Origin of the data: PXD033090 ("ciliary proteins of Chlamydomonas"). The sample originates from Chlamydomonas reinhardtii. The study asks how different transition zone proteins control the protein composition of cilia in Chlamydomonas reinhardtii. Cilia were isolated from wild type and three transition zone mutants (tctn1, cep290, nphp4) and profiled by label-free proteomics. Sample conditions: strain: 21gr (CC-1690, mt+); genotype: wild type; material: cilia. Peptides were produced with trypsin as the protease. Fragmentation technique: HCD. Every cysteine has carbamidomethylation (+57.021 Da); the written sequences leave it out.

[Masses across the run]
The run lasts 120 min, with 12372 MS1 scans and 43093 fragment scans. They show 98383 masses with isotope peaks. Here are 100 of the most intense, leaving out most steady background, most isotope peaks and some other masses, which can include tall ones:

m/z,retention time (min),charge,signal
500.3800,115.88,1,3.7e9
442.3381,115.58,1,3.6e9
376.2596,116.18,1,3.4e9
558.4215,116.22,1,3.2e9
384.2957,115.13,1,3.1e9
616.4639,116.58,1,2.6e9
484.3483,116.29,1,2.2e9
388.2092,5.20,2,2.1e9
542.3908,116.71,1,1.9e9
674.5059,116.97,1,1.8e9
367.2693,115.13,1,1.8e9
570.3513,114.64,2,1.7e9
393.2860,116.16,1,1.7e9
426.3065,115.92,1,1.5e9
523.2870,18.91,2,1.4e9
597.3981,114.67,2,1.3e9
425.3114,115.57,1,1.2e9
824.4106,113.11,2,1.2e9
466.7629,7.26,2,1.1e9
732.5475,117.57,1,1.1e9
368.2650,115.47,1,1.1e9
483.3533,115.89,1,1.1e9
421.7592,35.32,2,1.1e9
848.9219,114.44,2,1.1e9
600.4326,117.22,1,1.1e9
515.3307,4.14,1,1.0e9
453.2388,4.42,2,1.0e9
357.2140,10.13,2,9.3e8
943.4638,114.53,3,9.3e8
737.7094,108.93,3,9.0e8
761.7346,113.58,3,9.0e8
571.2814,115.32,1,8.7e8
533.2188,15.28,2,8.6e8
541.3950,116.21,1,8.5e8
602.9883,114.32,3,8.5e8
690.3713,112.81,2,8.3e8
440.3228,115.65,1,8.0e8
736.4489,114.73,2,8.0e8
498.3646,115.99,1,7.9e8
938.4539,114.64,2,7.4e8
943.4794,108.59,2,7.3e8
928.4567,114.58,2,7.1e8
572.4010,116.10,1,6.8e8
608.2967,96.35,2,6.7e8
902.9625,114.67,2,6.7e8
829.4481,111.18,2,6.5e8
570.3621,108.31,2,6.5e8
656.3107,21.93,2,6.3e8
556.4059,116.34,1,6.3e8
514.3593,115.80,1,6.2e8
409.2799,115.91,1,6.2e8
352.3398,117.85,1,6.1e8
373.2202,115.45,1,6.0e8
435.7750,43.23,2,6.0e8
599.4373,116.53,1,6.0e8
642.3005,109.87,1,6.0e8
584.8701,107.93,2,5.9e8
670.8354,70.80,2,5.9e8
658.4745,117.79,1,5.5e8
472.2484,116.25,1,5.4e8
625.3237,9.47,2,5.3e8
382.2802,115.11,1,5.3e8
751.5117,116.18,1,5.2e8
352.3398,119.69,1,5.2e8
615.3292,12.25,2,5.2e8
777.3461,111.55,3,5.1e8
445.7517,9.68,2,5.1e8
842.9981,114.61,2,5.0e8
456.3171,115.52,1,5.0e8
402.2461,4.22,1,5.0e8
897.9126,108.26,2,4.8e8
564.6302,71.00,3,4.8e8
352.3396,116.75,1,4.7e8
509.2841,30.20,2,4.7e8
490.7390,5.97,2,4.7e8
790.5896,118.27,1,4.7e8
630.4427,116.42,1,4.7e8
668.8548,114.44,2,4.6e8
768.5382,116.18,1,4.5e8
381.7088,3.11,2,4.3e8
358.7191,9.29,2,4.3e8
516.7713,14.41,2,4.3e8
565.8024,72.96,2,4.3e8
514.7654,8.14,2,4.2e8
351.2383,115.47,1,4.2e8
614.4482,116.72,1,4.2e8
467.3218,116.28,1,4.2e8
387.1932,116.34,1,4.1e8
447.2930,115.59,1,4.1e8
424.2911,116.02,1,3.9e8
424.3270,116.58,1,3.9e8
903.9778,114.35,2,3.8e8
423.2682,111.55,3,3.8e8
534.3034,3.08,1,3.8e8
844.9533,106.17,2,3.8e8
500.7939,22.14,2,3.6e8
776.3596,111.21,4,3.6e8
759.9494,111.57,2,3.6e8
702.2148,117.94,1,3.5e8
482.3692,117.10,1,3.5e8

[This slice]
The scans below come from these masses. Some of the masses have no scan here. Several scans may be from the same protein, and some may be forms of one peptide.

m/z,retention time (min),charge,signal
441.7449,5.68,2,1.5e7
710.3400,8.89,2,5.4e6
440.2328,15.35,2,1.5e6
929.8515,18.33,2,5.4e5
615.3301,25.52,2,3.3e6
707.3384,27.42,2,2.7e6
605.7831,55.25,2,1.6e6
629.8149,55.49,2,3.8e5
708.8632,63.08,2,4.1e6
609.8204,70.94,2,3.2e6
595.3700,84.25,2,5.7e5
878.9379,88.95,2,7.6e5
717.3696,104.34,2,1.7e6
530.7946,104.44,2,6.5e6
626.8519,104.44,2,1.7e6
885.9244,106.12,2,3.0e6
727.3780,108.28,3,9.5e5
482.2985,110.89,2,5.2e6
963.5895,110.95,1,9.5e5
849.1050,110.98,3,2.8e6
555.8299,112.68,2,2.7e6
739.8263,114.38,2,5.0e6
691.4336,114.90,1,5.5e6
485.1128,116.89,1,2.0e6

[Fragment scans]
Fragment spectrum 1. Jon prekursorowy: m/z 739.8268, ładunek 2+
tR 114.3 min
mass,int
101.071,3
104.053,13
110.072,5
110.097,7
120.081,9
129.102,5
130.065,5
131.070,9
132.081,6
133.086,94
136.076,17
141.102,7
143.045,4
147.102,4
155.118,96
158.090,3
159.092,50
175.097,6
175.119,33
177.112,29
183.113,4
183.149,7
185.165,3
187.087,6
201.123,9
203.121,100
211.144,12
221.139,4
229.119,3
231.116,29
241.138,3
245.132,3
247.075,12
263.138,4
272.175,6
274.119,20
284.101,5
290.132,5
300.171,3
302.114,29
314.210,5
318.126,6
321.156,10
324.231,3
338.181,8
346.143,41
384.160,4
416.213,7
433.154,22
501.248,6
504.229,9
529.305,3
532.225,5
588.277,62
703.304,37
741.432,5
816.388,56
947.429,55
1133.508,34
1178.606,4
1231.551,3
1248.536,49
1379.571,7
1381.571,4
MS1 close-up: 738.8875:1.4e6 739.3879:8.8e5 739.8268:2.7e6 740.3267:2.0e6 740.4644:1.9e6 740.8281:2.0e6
Assignments:
104.053 → imm(M)
136.076 → imm(Y)
158.090 → y1-NH3
159.092 → imm(W)
175.119 → y1
201.123 → internal-LD-CO
203.121 → a2
229.119 → internal-LD
231.116 → b2
245.132 → internal-ML
247.075 → internal-MD
274.119 → internal-DW-CO
290.132 → internal-WM-CO
302.114 → internal-DW
318.126 → internal-WM
321.156 → y2-NH3
338.181 → y2
346.143 → b3
433.154 → internal-MDW
501.248 → y3
504.229 → a4
532.225 → b4
588.277 → y4
703.304 → y5
816.388 → y6
947.429 → y7
1133.508 → y8
1248.536 → y9
1379.571 → y10
Sequences that fit: {"VMDWMLDSYYR": "near certain"}
Source protein: Central apparatus associated protein C1a-34 (CHLRE_06g256450v5, Q45QX4)

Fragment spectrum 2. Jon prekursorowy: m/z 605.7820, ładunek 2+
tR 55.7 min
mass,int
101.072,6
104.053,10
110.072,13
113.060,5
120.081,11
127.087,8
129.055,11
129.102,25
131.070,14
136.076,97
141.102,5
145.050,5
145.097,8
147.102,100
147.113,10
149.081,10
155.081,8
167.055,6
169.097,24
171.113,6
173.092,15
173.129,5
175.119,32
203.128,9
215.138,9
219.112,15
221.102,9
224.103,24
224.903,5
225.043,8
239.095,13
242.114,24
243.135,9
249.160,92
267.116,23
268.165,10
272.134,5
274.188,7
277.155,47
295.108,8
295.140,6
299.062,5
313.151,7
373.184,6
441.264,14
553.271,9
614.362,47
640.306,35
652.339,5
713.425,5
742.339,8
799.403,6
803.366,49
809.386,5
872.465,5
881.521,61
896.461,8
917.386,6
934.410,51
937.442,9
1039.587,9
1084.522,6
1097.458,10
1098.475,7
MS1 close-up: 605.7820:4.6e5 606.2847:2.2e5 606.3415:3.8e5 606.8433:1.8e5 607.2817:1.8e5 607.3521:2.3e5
Assignments:
104.053 → imm(M)
136.076 → imm(Y)
175.119 → y1
249.160 → a2
272.134 → y2-NH3
277.155 → b2
373.184 → y3-NH3
553.271 → y4
640.306 → y5
803.366 → y6
917.386 → y7-NH3
934.410 → y7
Sequences that fit: {"LYMYSYTNR": "near certain"}
Source protein: Central apparatus associated protein C1a-34 (CHLRE_06g256450v5, Q45QX4)

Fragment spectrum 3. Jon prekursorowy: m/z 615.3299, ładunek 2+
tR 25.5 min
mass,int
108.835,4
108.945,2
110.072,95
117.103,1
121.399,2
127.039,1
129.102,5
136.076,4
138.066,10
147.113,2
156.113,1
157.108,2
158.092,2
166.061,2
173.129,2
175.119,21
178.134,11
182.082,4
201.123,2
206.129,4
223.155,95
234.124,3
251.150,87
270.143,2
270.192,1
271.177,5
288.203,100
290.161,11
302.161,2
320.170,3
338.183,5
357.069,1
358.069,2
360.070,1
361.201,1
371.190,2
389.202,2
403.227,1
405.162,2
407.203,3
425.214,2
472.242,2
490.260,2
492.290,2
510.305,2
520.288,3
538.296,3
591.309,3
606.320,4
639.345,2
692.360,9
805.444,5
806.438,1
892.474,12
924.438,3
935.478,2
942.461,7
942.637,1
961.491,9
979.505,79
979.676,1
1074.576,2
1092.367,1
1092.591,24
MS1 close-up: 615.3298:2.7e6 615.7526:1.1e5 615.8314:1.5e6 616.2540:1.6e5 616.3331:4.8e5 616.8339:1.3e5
Assignments:
110.072 → imm(H)
157.108 → y1-H2O
158.092 → y1-NH3
173.129 → internal-LS-CO
175.119 → y1
201.123 → internal-LS
223.155 → a2
251.150 → b2
270.192 → y2-H2O
271.177 → y2-NH3
288.203 → y2
338.183 → b3
389.202 → internal-SSLT
403.227 → y3
405.162 → internal-TTSD
407.203 → b4-H2O
425.214 → b4
490.260 → y4
510.305 → a5
520.288 → b5-H2O
538.296 → b5
591.309 → y5
606.320 → prec-H2O 2+
639.345 → b6
692.360 → y6
805.444 → y7
892.474 → y8
924.438 → b9-H2O
942.461 → b9
961.491 → y9-H2O
979.505 → y9
1074.576 → y10-H2O
1092.591 → y10
Sequences that fit: {"HLSSLTTSDIR": "near certain"}
Source protein: Uncharacterized protein (CHLRE_03g176600v5, A0A2K3DXH3)

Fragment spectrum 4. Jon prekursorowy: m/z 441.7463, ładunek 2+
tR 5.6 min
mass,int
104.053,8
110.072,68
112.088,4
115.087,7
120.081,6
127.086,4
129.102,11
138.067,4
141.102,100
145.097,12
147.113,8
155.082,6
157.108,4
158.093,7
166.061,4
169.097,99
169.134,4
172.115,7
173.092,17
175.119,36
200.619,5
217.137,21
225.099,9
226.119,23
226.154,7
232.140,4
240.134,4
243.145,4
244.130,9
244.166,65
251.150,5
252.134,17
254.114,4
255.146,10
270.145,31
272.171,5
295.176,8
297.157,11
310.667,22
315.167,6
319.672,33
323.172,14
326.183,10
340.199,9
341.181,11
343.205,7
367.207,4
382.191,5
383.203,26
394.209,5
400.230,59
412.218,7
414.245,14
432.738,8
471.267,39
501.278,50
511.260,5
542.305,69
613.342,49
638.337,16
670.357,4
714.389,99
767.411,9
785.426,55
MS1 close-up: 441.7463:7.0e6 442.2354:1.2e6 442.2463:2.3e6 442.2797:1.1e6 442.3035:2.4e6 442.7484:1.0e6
Assignments:
112.088 → imm(R-NH3)
141.102 → a2
145.097 → internal-AT-CO
155.082 → internal-AT-H2O
157.108 → y1-H2O
158.093 → y1-NH3
169.097 → b2
173.092 → internal-AT
175.119 → y1
226.119 → internal-PAG
232.140 → y2
240.134 → internal-AAP
244.130 → internal-ATA
252.134 → b3-H2O
270.145 → b3
297.157 → internal-APAG
315.167 → internal-ATAA
323.172 → b4-H2O
341.181 → b4
383.203 → y4-NH3
394.209 → b5-H2O
400.230 → y4
412.218 → b5
432.738 → prec-H2O 2+
471.267 → y5
542.305 → y6
613.342 → y7
714.389 → y8
767.411 → y9-H2O
785.426 → y9
Sequences that fit: {"PATAAAPAGR": "very likely"}
Probable co-eluting peptide: MLHSAPAR, charge 2, m/z 441.73; its peaks: b3 382.191, y4 414.245, y5 501.278, y6 638.337

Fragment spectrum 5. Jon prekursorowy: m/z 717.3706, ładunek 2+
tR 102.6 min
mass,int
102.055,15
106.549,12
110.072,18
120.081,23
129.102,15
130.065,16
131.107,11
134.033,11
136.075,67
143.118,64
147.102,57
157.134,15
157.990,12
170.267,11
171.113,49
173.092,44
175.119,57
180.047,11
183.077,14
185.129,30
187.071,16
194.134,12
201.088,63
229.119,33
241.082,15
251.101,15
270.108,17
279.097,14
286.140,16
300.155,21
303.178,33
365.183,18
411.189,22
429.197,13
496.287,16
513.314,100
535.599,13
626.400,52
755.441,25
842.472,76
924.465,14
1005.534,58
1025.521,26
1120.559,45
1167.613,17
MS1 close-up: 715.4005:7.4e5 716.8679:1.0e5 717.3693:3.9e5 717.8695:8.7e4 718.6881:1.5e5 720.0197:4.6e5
Assignments:
102.055 → a1
136.075 → imm(Y)
157.134 → internal-AL-CO
173.092 → a2
175.119 → y1
183.077 → b2-H2O
185.129 → internal-AL
201.088 → b2
229.119 → internal-LD
251.101 → internal-YS
279.097 → internal-DY
300.155 → internal-ALD
303.178 → y2
411.189 → b4-H2O
429.197 → b4
496.287 → y4-NH3
513.314 → y4
626.400 → y5
755.441 → y6
842.472 → y7
1005.534 → y8
1120.559 → y9
Sequences that fit: {"EALDYSELPIQR": "near certain"}
Source protein: Uncharacterized protein (CHLRE_03g176600v5, A0A2K3DXH3)

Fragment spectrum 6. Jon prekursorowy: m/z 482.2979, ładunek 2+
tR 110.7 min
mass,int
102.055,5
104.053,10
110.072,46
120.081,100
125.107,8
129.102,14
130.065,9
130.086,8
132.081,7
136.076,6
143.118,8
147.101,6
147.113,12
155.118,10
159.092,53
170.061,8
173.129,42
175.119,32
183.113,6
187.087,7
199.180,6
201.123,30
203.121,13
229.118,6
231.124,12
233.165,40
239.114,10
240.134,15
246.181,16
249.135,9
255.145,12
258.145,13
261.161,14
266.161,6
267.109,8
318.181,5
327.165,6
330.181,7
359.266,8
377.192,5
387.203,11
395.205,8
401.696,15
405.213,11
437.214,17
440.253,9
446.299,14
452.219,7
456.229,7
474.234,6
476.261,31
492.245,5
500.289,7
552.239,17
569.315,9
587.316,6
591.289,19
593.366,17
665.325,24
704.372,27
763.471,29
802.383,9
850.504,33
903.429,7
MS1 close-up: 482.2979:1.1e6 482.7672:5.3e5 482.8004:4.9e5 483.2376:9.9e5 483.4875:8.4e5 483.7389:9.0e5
Assignments:
120.081 → imm(F)
129.102 → y1-H2O
130.086 → y1-NH3
147.113 → y1
173.129 → a2
183.113 → b2-H2O
201.123 → b2
240.134 → b3-H2O
246.181 → y2
258.145 → b3
318.181 → internal-GLF
359.266 → y3
405.213 → internal-SGLF
446.299 → y4
500.289 → b5-H2O
587.316 → b6-H2O
593.366 → y5
763.471 → y7
850.504 → y8
Sequences that fit: {"LSGLFSIVK": "near certain"}
Source protein: Central apparatus associated protein C1a-34 (CHLRE_06g256450v5, Q45QX4)

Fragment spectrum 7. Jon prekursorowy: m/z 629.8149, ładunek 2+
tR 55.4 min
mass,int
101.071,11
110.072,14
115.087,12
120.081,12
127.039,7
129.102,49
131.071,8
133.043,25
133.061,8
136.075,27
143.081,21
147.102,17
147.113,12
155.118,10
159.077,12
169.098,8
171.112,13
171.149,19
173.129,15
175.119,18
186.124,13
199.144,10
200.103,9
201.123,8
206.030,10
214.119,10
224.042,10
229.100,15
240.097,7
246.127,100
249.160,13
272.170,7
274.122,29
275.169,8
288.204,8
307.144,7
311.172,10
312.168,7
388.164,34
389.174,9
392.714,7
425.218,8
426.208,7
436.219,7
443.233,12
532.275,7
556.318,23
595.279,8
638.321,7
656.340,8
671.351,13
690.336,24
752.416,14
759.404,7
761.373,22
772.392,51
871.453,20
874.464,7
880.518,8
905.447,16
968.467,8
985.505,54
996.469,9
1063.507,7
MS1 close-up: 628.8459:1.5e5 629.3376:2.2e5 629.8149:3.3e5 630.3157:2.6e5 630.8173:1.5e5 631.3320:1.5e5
Assignments:
133.043 → a1
173.129 → internal-VT-CO
175.119 → y1
186.124 → internal-NV-CO
201.123 → internal-VT
214.119 → internal-NV
246.127 → a2
272.170 → y2
274.122 → b2
312.168 → y3-NH3
388.164 → b3
426.208 → y4-NH3
443.233 → y4
556.318 → y5
671.351 → y6
772.392 → y7
871.453 → y8
968.467 → y9-NH3
985.505 → y9
Sequences that fit: {"CLNVTDINGPR": "near certain"}
Source protein: Uncharacterized protein (CHLRE_03g176600v5, A0A2K3DXH3)

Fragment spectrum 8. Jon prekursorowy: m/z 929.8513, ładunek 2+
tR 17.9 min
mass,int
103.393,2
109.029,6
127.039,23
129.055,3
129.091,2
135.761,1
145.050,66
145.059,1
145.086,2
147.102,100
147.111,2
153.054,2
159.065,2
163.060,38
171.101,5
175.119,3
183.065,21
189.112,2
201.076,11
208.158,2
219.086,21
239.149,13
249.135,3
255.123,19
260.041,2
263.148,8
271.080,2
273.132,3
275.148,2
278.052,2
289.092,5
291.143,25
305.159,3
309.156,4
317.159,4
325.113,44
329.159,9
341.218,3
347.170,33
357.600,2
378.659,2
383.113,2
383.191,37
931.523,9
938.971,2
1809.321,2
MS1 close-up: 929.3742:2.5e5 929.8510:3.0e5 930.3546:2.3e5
Assignments: none made
Sequences that fit: unidentified

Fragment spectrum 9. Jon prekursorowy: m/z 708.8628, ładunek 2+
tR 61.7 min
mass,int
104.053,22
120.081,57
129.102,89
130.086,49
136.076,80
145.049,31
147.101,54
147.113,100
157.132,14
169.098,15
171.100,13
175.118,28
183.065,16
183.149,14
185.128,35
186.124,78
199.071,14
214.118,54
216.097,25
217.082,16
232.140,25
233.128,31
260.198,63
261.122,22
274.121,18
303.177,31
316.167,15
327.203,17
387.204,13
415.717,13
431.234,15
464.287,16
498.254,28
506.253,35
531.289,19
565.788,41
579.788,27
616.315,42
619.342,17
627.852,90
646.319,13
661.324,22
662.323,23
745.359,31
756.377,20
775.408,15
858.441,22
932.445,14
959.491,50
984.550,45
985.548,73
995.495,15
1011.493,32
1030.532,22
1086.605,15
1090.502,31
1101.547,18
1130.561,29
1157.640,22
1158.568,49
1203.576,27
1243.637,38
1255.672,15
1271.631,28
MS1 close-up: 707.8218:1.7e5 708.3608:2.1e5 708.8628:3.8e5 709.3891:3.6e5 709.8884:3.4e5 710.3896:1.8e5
Assignments:
104.053 → imm(M)
157.132 → a2
175.118 → y1
185.128 → b2
232.140 → y2
303.177 → y3
316.167 → b3
387.204 → b4
431.234 → y5
616.315 → y7
745.359 → y8
858.441 → b9
959.491 → y10
1030.532 → y11
1101.547 → y12
Sequences that fit: {"LAMAATLEGQGAAGR": "very likely"}
Source protein: Flagella associated protein 234 (FAP234, U3U3P6)
Probable co-eluting peptide: YPAGRPNPTGFLK, charge 2, m/z 709.39; its peaks: y1 147.113, y2 260.198, b2 261.122, y4 464.287, b7 756.377, b10 1011.493, y10 1086.605, y11 1157.640, b11 1158.568

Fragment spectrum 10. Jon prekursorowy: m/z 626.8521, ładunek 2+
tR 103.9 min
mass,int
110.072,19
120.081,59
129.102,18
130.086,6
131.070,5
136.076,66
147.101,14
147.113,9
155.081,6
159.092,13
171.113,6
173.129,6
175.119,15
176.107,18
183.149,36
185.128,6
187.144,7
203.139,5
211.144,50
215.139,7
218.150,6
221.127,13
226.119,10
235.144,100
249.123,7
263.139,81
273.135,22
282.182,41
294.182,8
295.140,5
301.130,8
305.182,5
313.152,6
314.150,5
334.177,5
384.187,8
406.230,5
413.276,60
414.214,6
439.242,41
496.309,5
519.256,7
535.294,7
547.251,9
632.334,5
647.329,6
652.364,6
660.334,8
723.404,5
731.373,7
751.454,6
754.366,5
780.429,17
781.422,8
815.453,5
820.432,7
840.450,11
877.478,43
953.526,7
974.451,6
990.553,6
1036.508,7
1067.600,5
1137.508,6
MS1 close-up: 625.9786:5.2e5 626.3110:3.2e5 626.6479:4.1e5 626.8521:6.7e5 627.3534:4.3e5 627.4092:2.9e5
Assignments:
129.102 → y1-H2O
130.086 → y1-NH3
136.076 → imm(Y)
147.113 → y1
218.150 → y2
226.119 → internal-PGA
235.144 → a2
263.139 → b2
313.152 → internal-PGAS
384.187 → internal-PGASA
439.242 → y9 2+
547.251 → internal-PGASAY
652.364 → y6
723.404 → y7
780.429 → y8
877.478 → y9
990.553 → y10
Sequences that fit: {"YVLPGASAYLAK": "near certain"}
Source protein: Uncharacterized protein (CHLRE_03g176600v5, A0A2K3DXH3)

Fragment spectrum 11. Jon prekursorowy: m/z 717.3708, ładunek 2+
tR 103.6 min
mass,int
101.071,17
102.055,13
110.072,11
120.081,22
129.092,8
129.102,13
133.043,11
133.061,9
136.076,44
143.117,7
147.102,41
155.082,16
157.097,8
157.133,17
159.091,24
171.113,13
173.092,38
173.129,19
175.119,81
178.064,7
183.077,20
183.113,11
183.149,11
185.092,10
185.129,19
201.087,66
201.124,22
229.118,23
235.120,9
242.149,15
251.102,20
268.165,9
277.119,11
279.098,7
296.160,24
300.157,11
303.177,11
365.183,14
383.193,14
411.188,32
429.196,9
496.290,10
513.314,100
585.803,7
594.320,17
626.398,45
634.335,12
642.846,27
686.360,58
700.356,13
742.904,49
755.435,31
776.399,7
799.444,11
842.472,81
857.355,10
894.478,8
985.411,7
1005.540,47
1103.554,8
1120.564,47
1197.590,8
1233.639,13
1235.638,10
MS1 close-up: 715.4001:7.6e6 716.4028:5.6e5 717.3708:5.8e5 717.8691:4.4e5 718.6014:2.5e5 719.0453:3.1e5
Same precursor as scan 5. The peaks in common include scan 5's y1, y2, y4, y5, y6, y7, y8 and y9.
Assignments:
101.071 → imm(Q)
102.055 → a1
136.076 → imm(Y)
157.133 → internal-AL-CO
173.092 → a2
175.119 → y1
183.077 → b2-H2O
185.129 → internal-AL
201.087 → b2
201.124 → internal-LD-CO
229.118 → internal-LD
242.149 → internal-IQ
251.102 → internal-YS
279.098 → internal-DY
296.160 → b3-H2O
300.157 → internal-ALD
303.177 → y2
411.188 → b4-H2O
429.196 → b4
496.290 → y4-NH3
513.314 → y4
626.398 → y5
755.435 → y6
842.472 → y7
1005.540 → y8
1120.564 → y9
1233.639 → y10
Sequences that fit: {"EALDYSELPIQR": "near certain"}
Source protein: Uncharacterized protein (CHLRE_03g176600v5, A0A2K3DXH3)

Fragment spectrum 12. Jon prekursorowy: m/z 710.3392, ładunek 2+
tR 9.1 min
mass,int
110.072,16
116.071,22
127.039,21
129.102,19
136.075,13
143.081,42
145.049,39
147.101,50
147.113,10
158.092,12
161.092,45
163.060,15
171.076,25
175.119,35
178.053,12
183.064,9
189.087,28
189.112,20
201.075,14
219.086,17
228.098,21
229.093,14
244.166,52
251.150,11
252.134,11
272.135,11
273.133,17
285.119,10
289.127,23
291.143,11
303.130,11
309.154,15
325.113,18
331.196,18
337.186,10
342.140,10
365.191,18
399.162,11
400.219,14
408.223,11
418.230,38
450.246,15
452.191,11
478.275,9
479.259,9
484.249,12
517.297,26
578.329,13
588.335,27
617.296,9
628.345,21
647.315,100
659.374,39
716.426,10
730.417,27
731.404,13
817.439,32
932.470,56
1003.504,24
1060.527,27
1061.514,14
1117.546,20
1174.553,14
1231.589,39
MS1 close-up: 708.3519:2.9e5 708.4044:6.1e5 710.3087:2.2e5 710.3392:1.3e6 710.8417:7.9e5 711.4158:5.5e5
Assignments:
129.102 → y1-H2O
143.081 → internal-AA
147.113 → y1
161.092 → a2
171.076 → b2-H2O
189.087 → b2
228.098 → b3-H2O
229.093 → internal-GGGG
244.166 → y2
285.119 → b4-H2O
303.130 → b4
331.196 → y3
342.140 → b5-H2O
399.162 → b6-H2O
400.219 → y4-H2O
418.230 → y4
517.297 → y5
588.335 → y6
659.374 → y7
817.439 → y9
932.470 → y10
1003.504 → y11
1060.527 → y12
1117.546 → y13
1231.589 → y15
Sequences that fit: {"STGGGGADSAAAVSSPK": "near certain"}
Source protein: Uncharacterized protein (CHLRE_03g176600v5, A0A2K3DXH3)

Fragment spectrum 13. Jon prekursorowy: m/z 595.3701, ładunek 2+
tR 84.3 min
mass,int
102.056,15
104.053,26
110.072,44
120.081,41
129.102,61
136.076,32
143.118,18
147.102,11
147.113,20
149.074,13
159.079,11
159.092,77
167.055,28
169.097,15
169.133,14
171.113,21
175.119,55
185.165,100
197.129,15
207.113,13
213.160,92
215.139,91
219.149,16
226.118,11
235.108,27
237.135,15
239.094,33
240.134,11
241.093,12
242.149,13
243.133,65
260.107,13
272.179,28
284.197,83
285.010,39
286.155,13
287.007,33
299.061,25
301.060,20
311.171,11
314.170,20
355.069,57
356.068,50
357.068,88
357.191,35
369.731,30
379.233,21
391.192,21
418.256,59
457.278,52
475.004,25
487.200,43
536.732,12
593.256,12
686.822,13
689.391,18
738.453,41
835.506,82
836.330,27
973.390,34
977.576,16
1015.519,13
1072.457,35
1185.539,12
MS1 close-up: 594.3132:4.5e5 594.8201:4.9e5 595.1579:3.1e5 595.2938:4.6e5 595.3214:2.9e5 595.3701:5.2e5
Assignments:
129.102 → y1-H2O
147.113 → y1
185.165 → a2
213.160 → b2
240.134 → internal-AAP
242.149 → internal-VAA
284.197 → b3
311.171 → internal-PAAA
369.731 → y8 2+
379.233 → internal-PPAL
418.256 → y9 2+
457.278 → y5
738.453 → y8
835.506 → y9
977.576 → y11
Sequences that fit: {"LVAAPPALPAAAK": "near certain"}
Source protein: Flagella associated protein 234 (FAP234, U3U3P6)

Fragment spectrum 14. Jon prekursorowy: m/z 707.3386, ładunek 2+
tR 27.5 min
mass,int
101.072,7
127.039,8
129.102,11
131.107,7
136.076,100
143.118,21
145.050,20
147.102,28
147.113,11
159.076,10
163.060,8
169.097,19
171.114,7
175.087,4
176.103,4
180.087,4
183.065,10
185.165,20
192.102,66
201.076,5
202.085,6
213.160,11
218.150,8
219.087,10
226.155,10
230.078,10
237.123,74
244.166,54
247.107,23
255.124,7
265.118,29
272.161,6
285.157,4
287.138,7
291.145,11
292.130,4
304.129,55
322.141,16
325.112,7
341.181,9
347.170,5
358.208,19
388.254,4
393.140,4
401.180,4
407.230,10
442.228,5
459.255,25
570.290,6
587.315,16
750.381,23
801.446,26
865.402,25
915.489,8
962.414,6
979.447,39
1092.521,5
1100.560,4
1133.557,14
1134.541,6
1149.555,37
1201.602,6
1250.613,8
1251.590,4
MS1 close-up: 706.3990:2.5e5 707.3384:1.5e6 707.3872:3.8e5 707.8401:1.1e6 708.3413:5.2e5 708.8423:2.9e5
Assignments:
101.072 → imm(Q)
129.102 → y1-H2O
136.076 → imm(Y)
143.118 → internal-GL-CO
147.113 → y1
159.076 → internal-TG
171.114 → internal-GL
226.155 → y2-H2O
230.078 → internal-ND
237.123 → a2
244.166 → y2
247.107 → b2-H2O
265.118 → b2
272.161 → internal-TGL
285.157 → internal-GLN
292.130 → internal-YQ
304.129 → b3-H2O
322.141 → b3
341.181 → y3-NH3
358.208 → y3
393.140 → internal-NDY
442.228 → y4-NH3
459.255 → y4
570.290 → y5-NH3
587.315 → y5
750.381 → y6
865.402 → y7
962.414 → y8-NH3
979.447 → y8
1149.555 → y10
1250.613 → y11
Sequences that fit: {"YTGLNDYQTNPK": "near certain"}
Source protein: Central apparatus associated protein C1a-34 (CHLRE_06g256450v5, Q45QX4)

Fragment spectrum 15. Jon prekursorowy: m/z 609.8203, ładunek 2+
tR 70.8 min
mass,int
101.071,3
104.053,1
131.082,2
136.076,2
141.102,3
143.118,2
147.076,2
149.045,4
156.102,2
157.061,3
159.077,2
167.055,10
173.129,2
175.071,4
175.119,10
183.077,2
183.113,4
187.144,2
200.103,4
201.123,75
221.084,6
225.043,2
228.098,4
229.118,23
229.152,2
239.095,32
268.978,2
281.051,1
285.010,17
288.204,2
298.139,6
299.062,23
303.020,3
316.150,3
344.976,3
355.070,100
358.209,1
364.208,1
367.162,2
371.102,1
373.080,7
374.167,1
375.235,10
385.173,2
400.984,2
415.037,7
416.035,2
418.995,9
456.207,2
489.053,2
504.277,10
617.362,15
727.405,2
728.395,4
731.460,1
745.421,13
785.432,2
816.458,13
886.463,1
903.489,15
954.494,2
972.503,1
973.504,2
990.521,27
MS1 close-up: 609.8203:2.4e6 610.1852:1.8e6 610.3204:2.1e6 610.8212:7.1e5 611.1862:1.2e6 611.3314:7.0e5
Assignments:
101.071 → imm(Q)
131.082 → internal-SA-CO
147.076 → internal-SS-CO
157.061 → internal-SS-H2O
159.077 → internal-SA
175.071 → internal-SS
175.119 → y1
200.103 → internal-AQ
201.123 → a2
229.118 → b2
288.204 → y2
298.139 → b3-H2O
316.150 → b3
358.209 → y3-NH3
364.208 → y6-H2O 2+
374.167 → internal-SSAQ
375.235 → y3
385.173 → b4-H2O
456.207 → b5-H2O
504.277 → y4
617.362 → y5
727.405 → y6-H2O
728.395 → y6-NH3
745.421 → y6
816.458 → y7
886.463 → y8-NH3
903.489 → y8
972.503 → y9-H2O
990.521 → y9
Sequences that fit: {"DLSSAQLESIR": "near certain"}
Source protein: Central apparatus associated protein C1a-34 (CHLRE_06g256450v5, Q45QX4)

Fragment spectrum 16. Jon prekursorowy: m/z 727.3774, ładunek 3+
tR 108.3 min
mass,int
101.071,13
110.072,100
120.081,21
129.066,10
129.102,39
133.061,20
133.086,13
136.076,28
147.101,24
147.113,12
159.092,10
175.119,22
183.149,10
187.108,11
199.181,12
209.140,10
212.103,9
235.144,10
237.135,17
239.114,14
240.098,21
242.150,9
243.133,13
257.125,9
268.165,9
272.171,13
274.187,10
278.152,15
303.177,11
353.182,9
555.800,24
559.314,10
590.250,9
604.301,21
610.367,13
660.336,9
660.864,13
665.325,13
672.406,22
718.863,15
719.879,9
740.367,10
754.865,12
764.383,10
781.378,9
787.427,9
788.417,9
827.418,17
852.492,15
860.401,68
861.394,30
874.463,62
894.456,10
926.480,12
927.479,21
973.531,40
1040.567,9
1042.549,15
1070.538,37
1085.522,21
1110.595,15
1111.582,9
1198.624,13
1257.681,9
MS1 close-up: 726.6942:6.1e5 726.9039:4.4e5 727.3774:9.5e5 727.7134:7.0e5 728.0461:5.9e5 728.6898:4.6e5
Assignments:
101.071 → internal-AG-CO
110.072 → imm(H)
120.081 → imm(F)
129.066 → internal-AG
175.119 → y1
187.108 → internal-VS
209.140 → internal-HV-CO
237.135 → internal-HV
257.125 → internal-GAAG
555.800 → y10 2+
559.314 → y5
604.301 → b13 2+
660.864 → y12 2+
672.406 → y6
754.865 → b16 2+
787.427 → y7
860.401 → b10
874.463 → y8
973.531 → y9
1042.549 → a12
1070.538 → b12
1110.595 → y10
Sequences that fit: {"RAGAAGGGFDPLHVSDIVSPTR": "very likely"}
Source protein: Uncharacterized protein (CHLRE_03g176600v5, A0A2K3DXH3)

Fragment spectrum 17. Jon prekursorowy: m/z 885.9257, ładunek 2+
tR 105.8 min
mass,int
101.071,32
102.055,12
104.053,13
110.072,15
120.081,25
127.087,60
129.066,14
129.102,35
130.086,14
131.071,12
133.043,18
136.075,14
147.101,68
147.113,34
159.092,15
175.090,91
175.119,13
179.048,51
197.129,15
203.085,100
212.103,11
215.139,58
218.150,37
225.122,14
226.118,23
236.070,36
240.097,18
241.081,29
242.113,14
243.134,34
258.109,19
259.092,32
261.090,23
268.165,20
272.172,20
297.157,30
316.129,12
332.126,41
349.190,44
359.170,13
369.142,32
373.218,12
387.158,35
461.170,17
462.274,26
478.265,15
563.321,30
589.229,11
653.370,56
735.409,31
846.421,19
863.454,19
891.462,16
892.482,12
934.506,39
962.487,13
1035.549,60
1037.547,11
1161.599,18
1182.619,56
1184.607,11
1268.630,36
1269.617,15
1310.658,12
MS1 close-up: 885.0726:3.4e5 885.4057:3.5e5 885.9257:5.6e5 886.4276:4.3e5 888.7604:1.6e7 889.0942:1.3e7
Assignments:
101.071 → imm(Q)
102.055 → imm(E)
104.053 → imm(M)
120.081 → imm(F)
129.102 → y1-H2O
130.086 → y1-NH3
147.113 → y1
175.090 → a2
203.085 → b2
218.150 → y2
332.126 → b3
349.190 → y3
461.170 → b4
462.274 → y4
563.321 → y5
589.229 → b5
735.409 → y7
934.506 → y9
1035.549 → y10
1182.619 → y11
Sequences that fit: {"AMEEQFTAQTATLMAK": "near certain"}
Source protein: Central apparatus associated protein C1a-34 (CHLRE_06g256450v5, Q45QX4)

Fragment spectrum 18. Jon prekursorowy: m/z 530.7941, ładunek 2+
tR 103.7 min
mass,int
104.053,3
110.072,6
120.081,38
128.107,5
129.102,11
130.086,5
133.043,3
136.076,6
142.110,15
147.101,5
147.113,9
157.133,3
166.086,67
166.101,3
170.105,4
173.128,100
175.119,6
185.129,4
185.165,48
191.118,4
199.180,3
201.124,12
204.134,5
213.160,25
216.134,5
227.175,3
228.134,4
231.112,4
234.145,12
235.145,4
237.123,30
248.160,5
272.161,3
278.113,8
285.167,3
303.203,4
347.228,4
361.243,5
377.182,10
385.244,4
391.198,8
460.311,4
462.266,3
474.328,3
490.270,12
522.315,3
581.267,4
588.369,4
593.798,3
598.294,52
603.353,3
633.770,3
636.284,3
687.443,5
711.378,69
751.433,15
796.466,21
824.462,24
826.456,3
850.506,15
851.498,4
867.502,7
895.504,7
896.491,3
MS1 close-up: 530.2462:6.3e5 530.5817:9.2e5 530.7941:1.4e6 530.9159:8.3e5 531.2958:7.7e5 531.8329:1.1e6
Assignments:
173.128 → a2
175.119 → y1
201.124 → b2
237.123 → y4-NH3 2+
272.161 → b3
385.244 → b4
Sequences that fit: {"TVAIWDLSR": "very likely"}
Source protein: Uncharacterized protein (CHLRE_06g268450v5, A0A2K3DN52)

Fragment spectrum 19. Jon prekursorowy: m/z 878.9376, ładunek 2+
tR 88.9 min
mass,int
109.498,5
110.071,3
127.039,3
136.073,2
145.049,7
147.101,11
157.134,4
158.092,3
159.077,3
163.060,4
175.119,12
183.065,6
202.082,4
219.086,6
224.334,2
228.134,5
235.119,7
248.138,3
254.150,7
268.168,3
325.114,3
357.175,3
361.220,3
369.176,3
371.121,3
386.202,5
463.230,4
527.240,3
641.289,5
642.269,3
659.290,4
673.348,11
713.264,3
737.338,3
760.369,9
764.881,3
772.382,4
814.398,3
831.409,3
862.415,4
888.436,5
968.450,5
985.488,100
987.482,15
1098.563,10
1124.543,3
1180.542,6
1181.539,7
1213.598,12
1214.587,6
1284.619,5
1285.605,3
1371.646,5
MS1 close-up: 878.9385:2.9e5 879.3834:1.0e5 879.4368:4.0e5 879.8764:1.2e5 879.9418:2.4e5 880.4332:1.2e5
Assignments:
158.092 → y1-NH3
159.077 → b2
175.119 → y1
202.082 → internal-NS
228.134 → internal-LN
254.150 → b3-H2O
369.176 → b4-NH3
386.202 → b4
527.240 → b6-NH3
641.289 → b7-H2O
642.269 → b7-NH3
659.290 → b7
673.348 → y6
760.369 → y7
772.382 → b8
814.398 → y8-NH3
831.409 → y8
888.436 → y9
968.450 → y10-NH3
985.488 → y10
1098.563 → y11
1213.598 → y12
1284.619 → y13
1371.646 → y14
Sequences that fit: {"GTLNSADIPGASPGCLAR": "near certain"}
Source protein: Uncharacterized protein (CHLRE_03g176600v5, A0A2K3DXH3)

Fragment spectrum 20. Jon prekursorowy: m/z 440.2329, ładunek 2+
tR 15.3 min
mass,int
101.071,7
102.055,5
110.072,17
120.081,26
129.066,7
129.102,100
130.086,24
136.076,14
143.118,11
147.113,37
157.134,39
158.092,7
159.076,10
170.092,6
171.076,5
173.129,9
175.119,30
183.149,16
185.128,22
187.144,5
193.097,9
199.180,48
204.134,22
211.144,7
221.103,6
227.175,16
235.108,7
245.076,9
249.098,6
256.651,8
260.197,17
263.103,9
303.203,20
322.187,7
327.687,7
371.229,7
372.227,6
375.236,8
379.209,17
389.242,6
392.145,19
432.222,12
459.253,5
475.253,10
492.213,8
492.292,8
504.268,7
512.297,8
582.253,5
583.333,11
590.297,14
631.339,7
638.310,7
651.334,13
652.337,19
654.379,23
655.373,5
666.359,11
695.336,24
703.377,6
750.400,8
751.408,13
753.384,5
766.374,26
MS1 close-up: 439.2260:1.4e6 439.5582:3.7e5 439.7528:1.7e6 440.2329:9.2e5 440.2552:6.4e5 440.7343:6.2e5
Assignments:
129.102 → y1-H2O
130.086 → y1-NH3
136.076 → imm(Y)
147.113 → y1
157.134 → a2
185.128 → b2
204.134 → y2
303.203 → y3
475.253 → y5
638.310 → y6
695.336 → y7
766.374 → y8
Sequences that fit: {"IAGYGDVGK": "near certain"}
Source protein: Adenosylhomocysteinase (CHLRE_03g204250v5, A8IXE0)

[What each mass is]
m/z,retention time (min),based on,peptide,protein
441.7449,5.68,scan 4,PATAAAPAGR,-
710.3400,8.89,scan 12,STGGGGADSAAAVSSPK,Uncharacterized protein (A0A2K3DXH3)
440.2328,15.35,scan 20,IAGYGDVGK,Adenosylhomocysteinase (A8IXE0)
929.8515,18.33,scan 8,unlabelled,-
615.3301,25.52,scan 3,HLSSLTTSDIR,Uncharacterized protein (A0A2K3DXH3)
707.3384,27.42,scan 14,YTGLNDYQTNPK,Central apparatus associated protein C1a-34 (Q45QX4)
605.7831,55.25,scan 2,LYMYSYTNR,Central apparatus associated protein C1a-34 (Q45QX4)
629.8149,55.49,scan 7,CLNVTDINGPR,Uncharacterized protein (A0A2K3DXH3)
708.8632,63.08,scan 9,LAMAATLEGQGAAGR,FAP234
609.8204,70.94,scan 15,DLSSAQLESIR,Central apparatus associated protein C1a-34 (Q45QX4)
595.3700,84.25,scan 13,LVAAPPALPAAAK,FAP234
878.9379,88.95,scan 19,GTLNSADIPGASPGCLAR,Uncharacterized protein (A0A2K3DXH3)
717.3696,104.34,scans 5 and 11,EALDYSELPIQR,Uncharacterized protein (A0A2K3DXH3)
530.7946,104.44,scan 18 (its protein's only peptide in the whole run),TVAIWDLSR,Uncharacterized protein (A0A2K3DN52) (rests on one peptide)
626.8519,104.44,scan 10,YVLPGASAYLAK,Uncharacterized protein (A0A2K3DXH3)
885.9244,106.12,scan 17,AMEEQFTAQTATLMAK,Central apparatus associated protein C1a-34 (Q45QX4)
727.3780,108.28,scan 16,RAGAAGGGFDPLHVSDIVSPTR,Uncharacterized protein (A0A2K3DXH3)
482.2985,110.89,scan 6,LSGLFSIVK,Central apparatus associated protein C1a-34 (Q45QX4)
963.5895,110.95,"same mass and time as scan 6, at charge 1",LSGLFSIVK,Central apparatus associated protein C1a-34 (Q45QX4)
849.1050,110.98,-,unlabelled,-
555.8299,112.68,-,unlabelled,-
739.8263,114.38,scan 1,VMDWMLDSYYR,Central apparatus associated protein C1a-34 (Q45QX4)
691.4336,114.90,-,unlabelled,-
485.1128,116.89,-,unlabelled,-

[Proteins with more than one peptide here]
- Scans 1, 2, 6, 14, 15 and 17: 6 peptides of Central apparatus associated protein C1a-34 (CHLRE_06g256450v5, Q45QX4). These scans cover residues 9-19, 36-47, 72-80, 127-137, 141-149 and 245-260 of its 306 residues.
- Scans 3, 5, 7, 10, 11, 12, 16 and 19: 7 peptides of Uncharacterized protein (CHLRE_03g176600v5, A0A2K3DXH3). These scans cover residues 23-34, 88-99, 160-176, 261-271, 280-301, 308-318 and 335-352 of its 390 residues.
- Scans 9 and 13: 2 peptides of Flagella associated protein 234 (FAP234, U3U3P6). These scans cover residues 595-609 and 747-759 of its 1707 residues.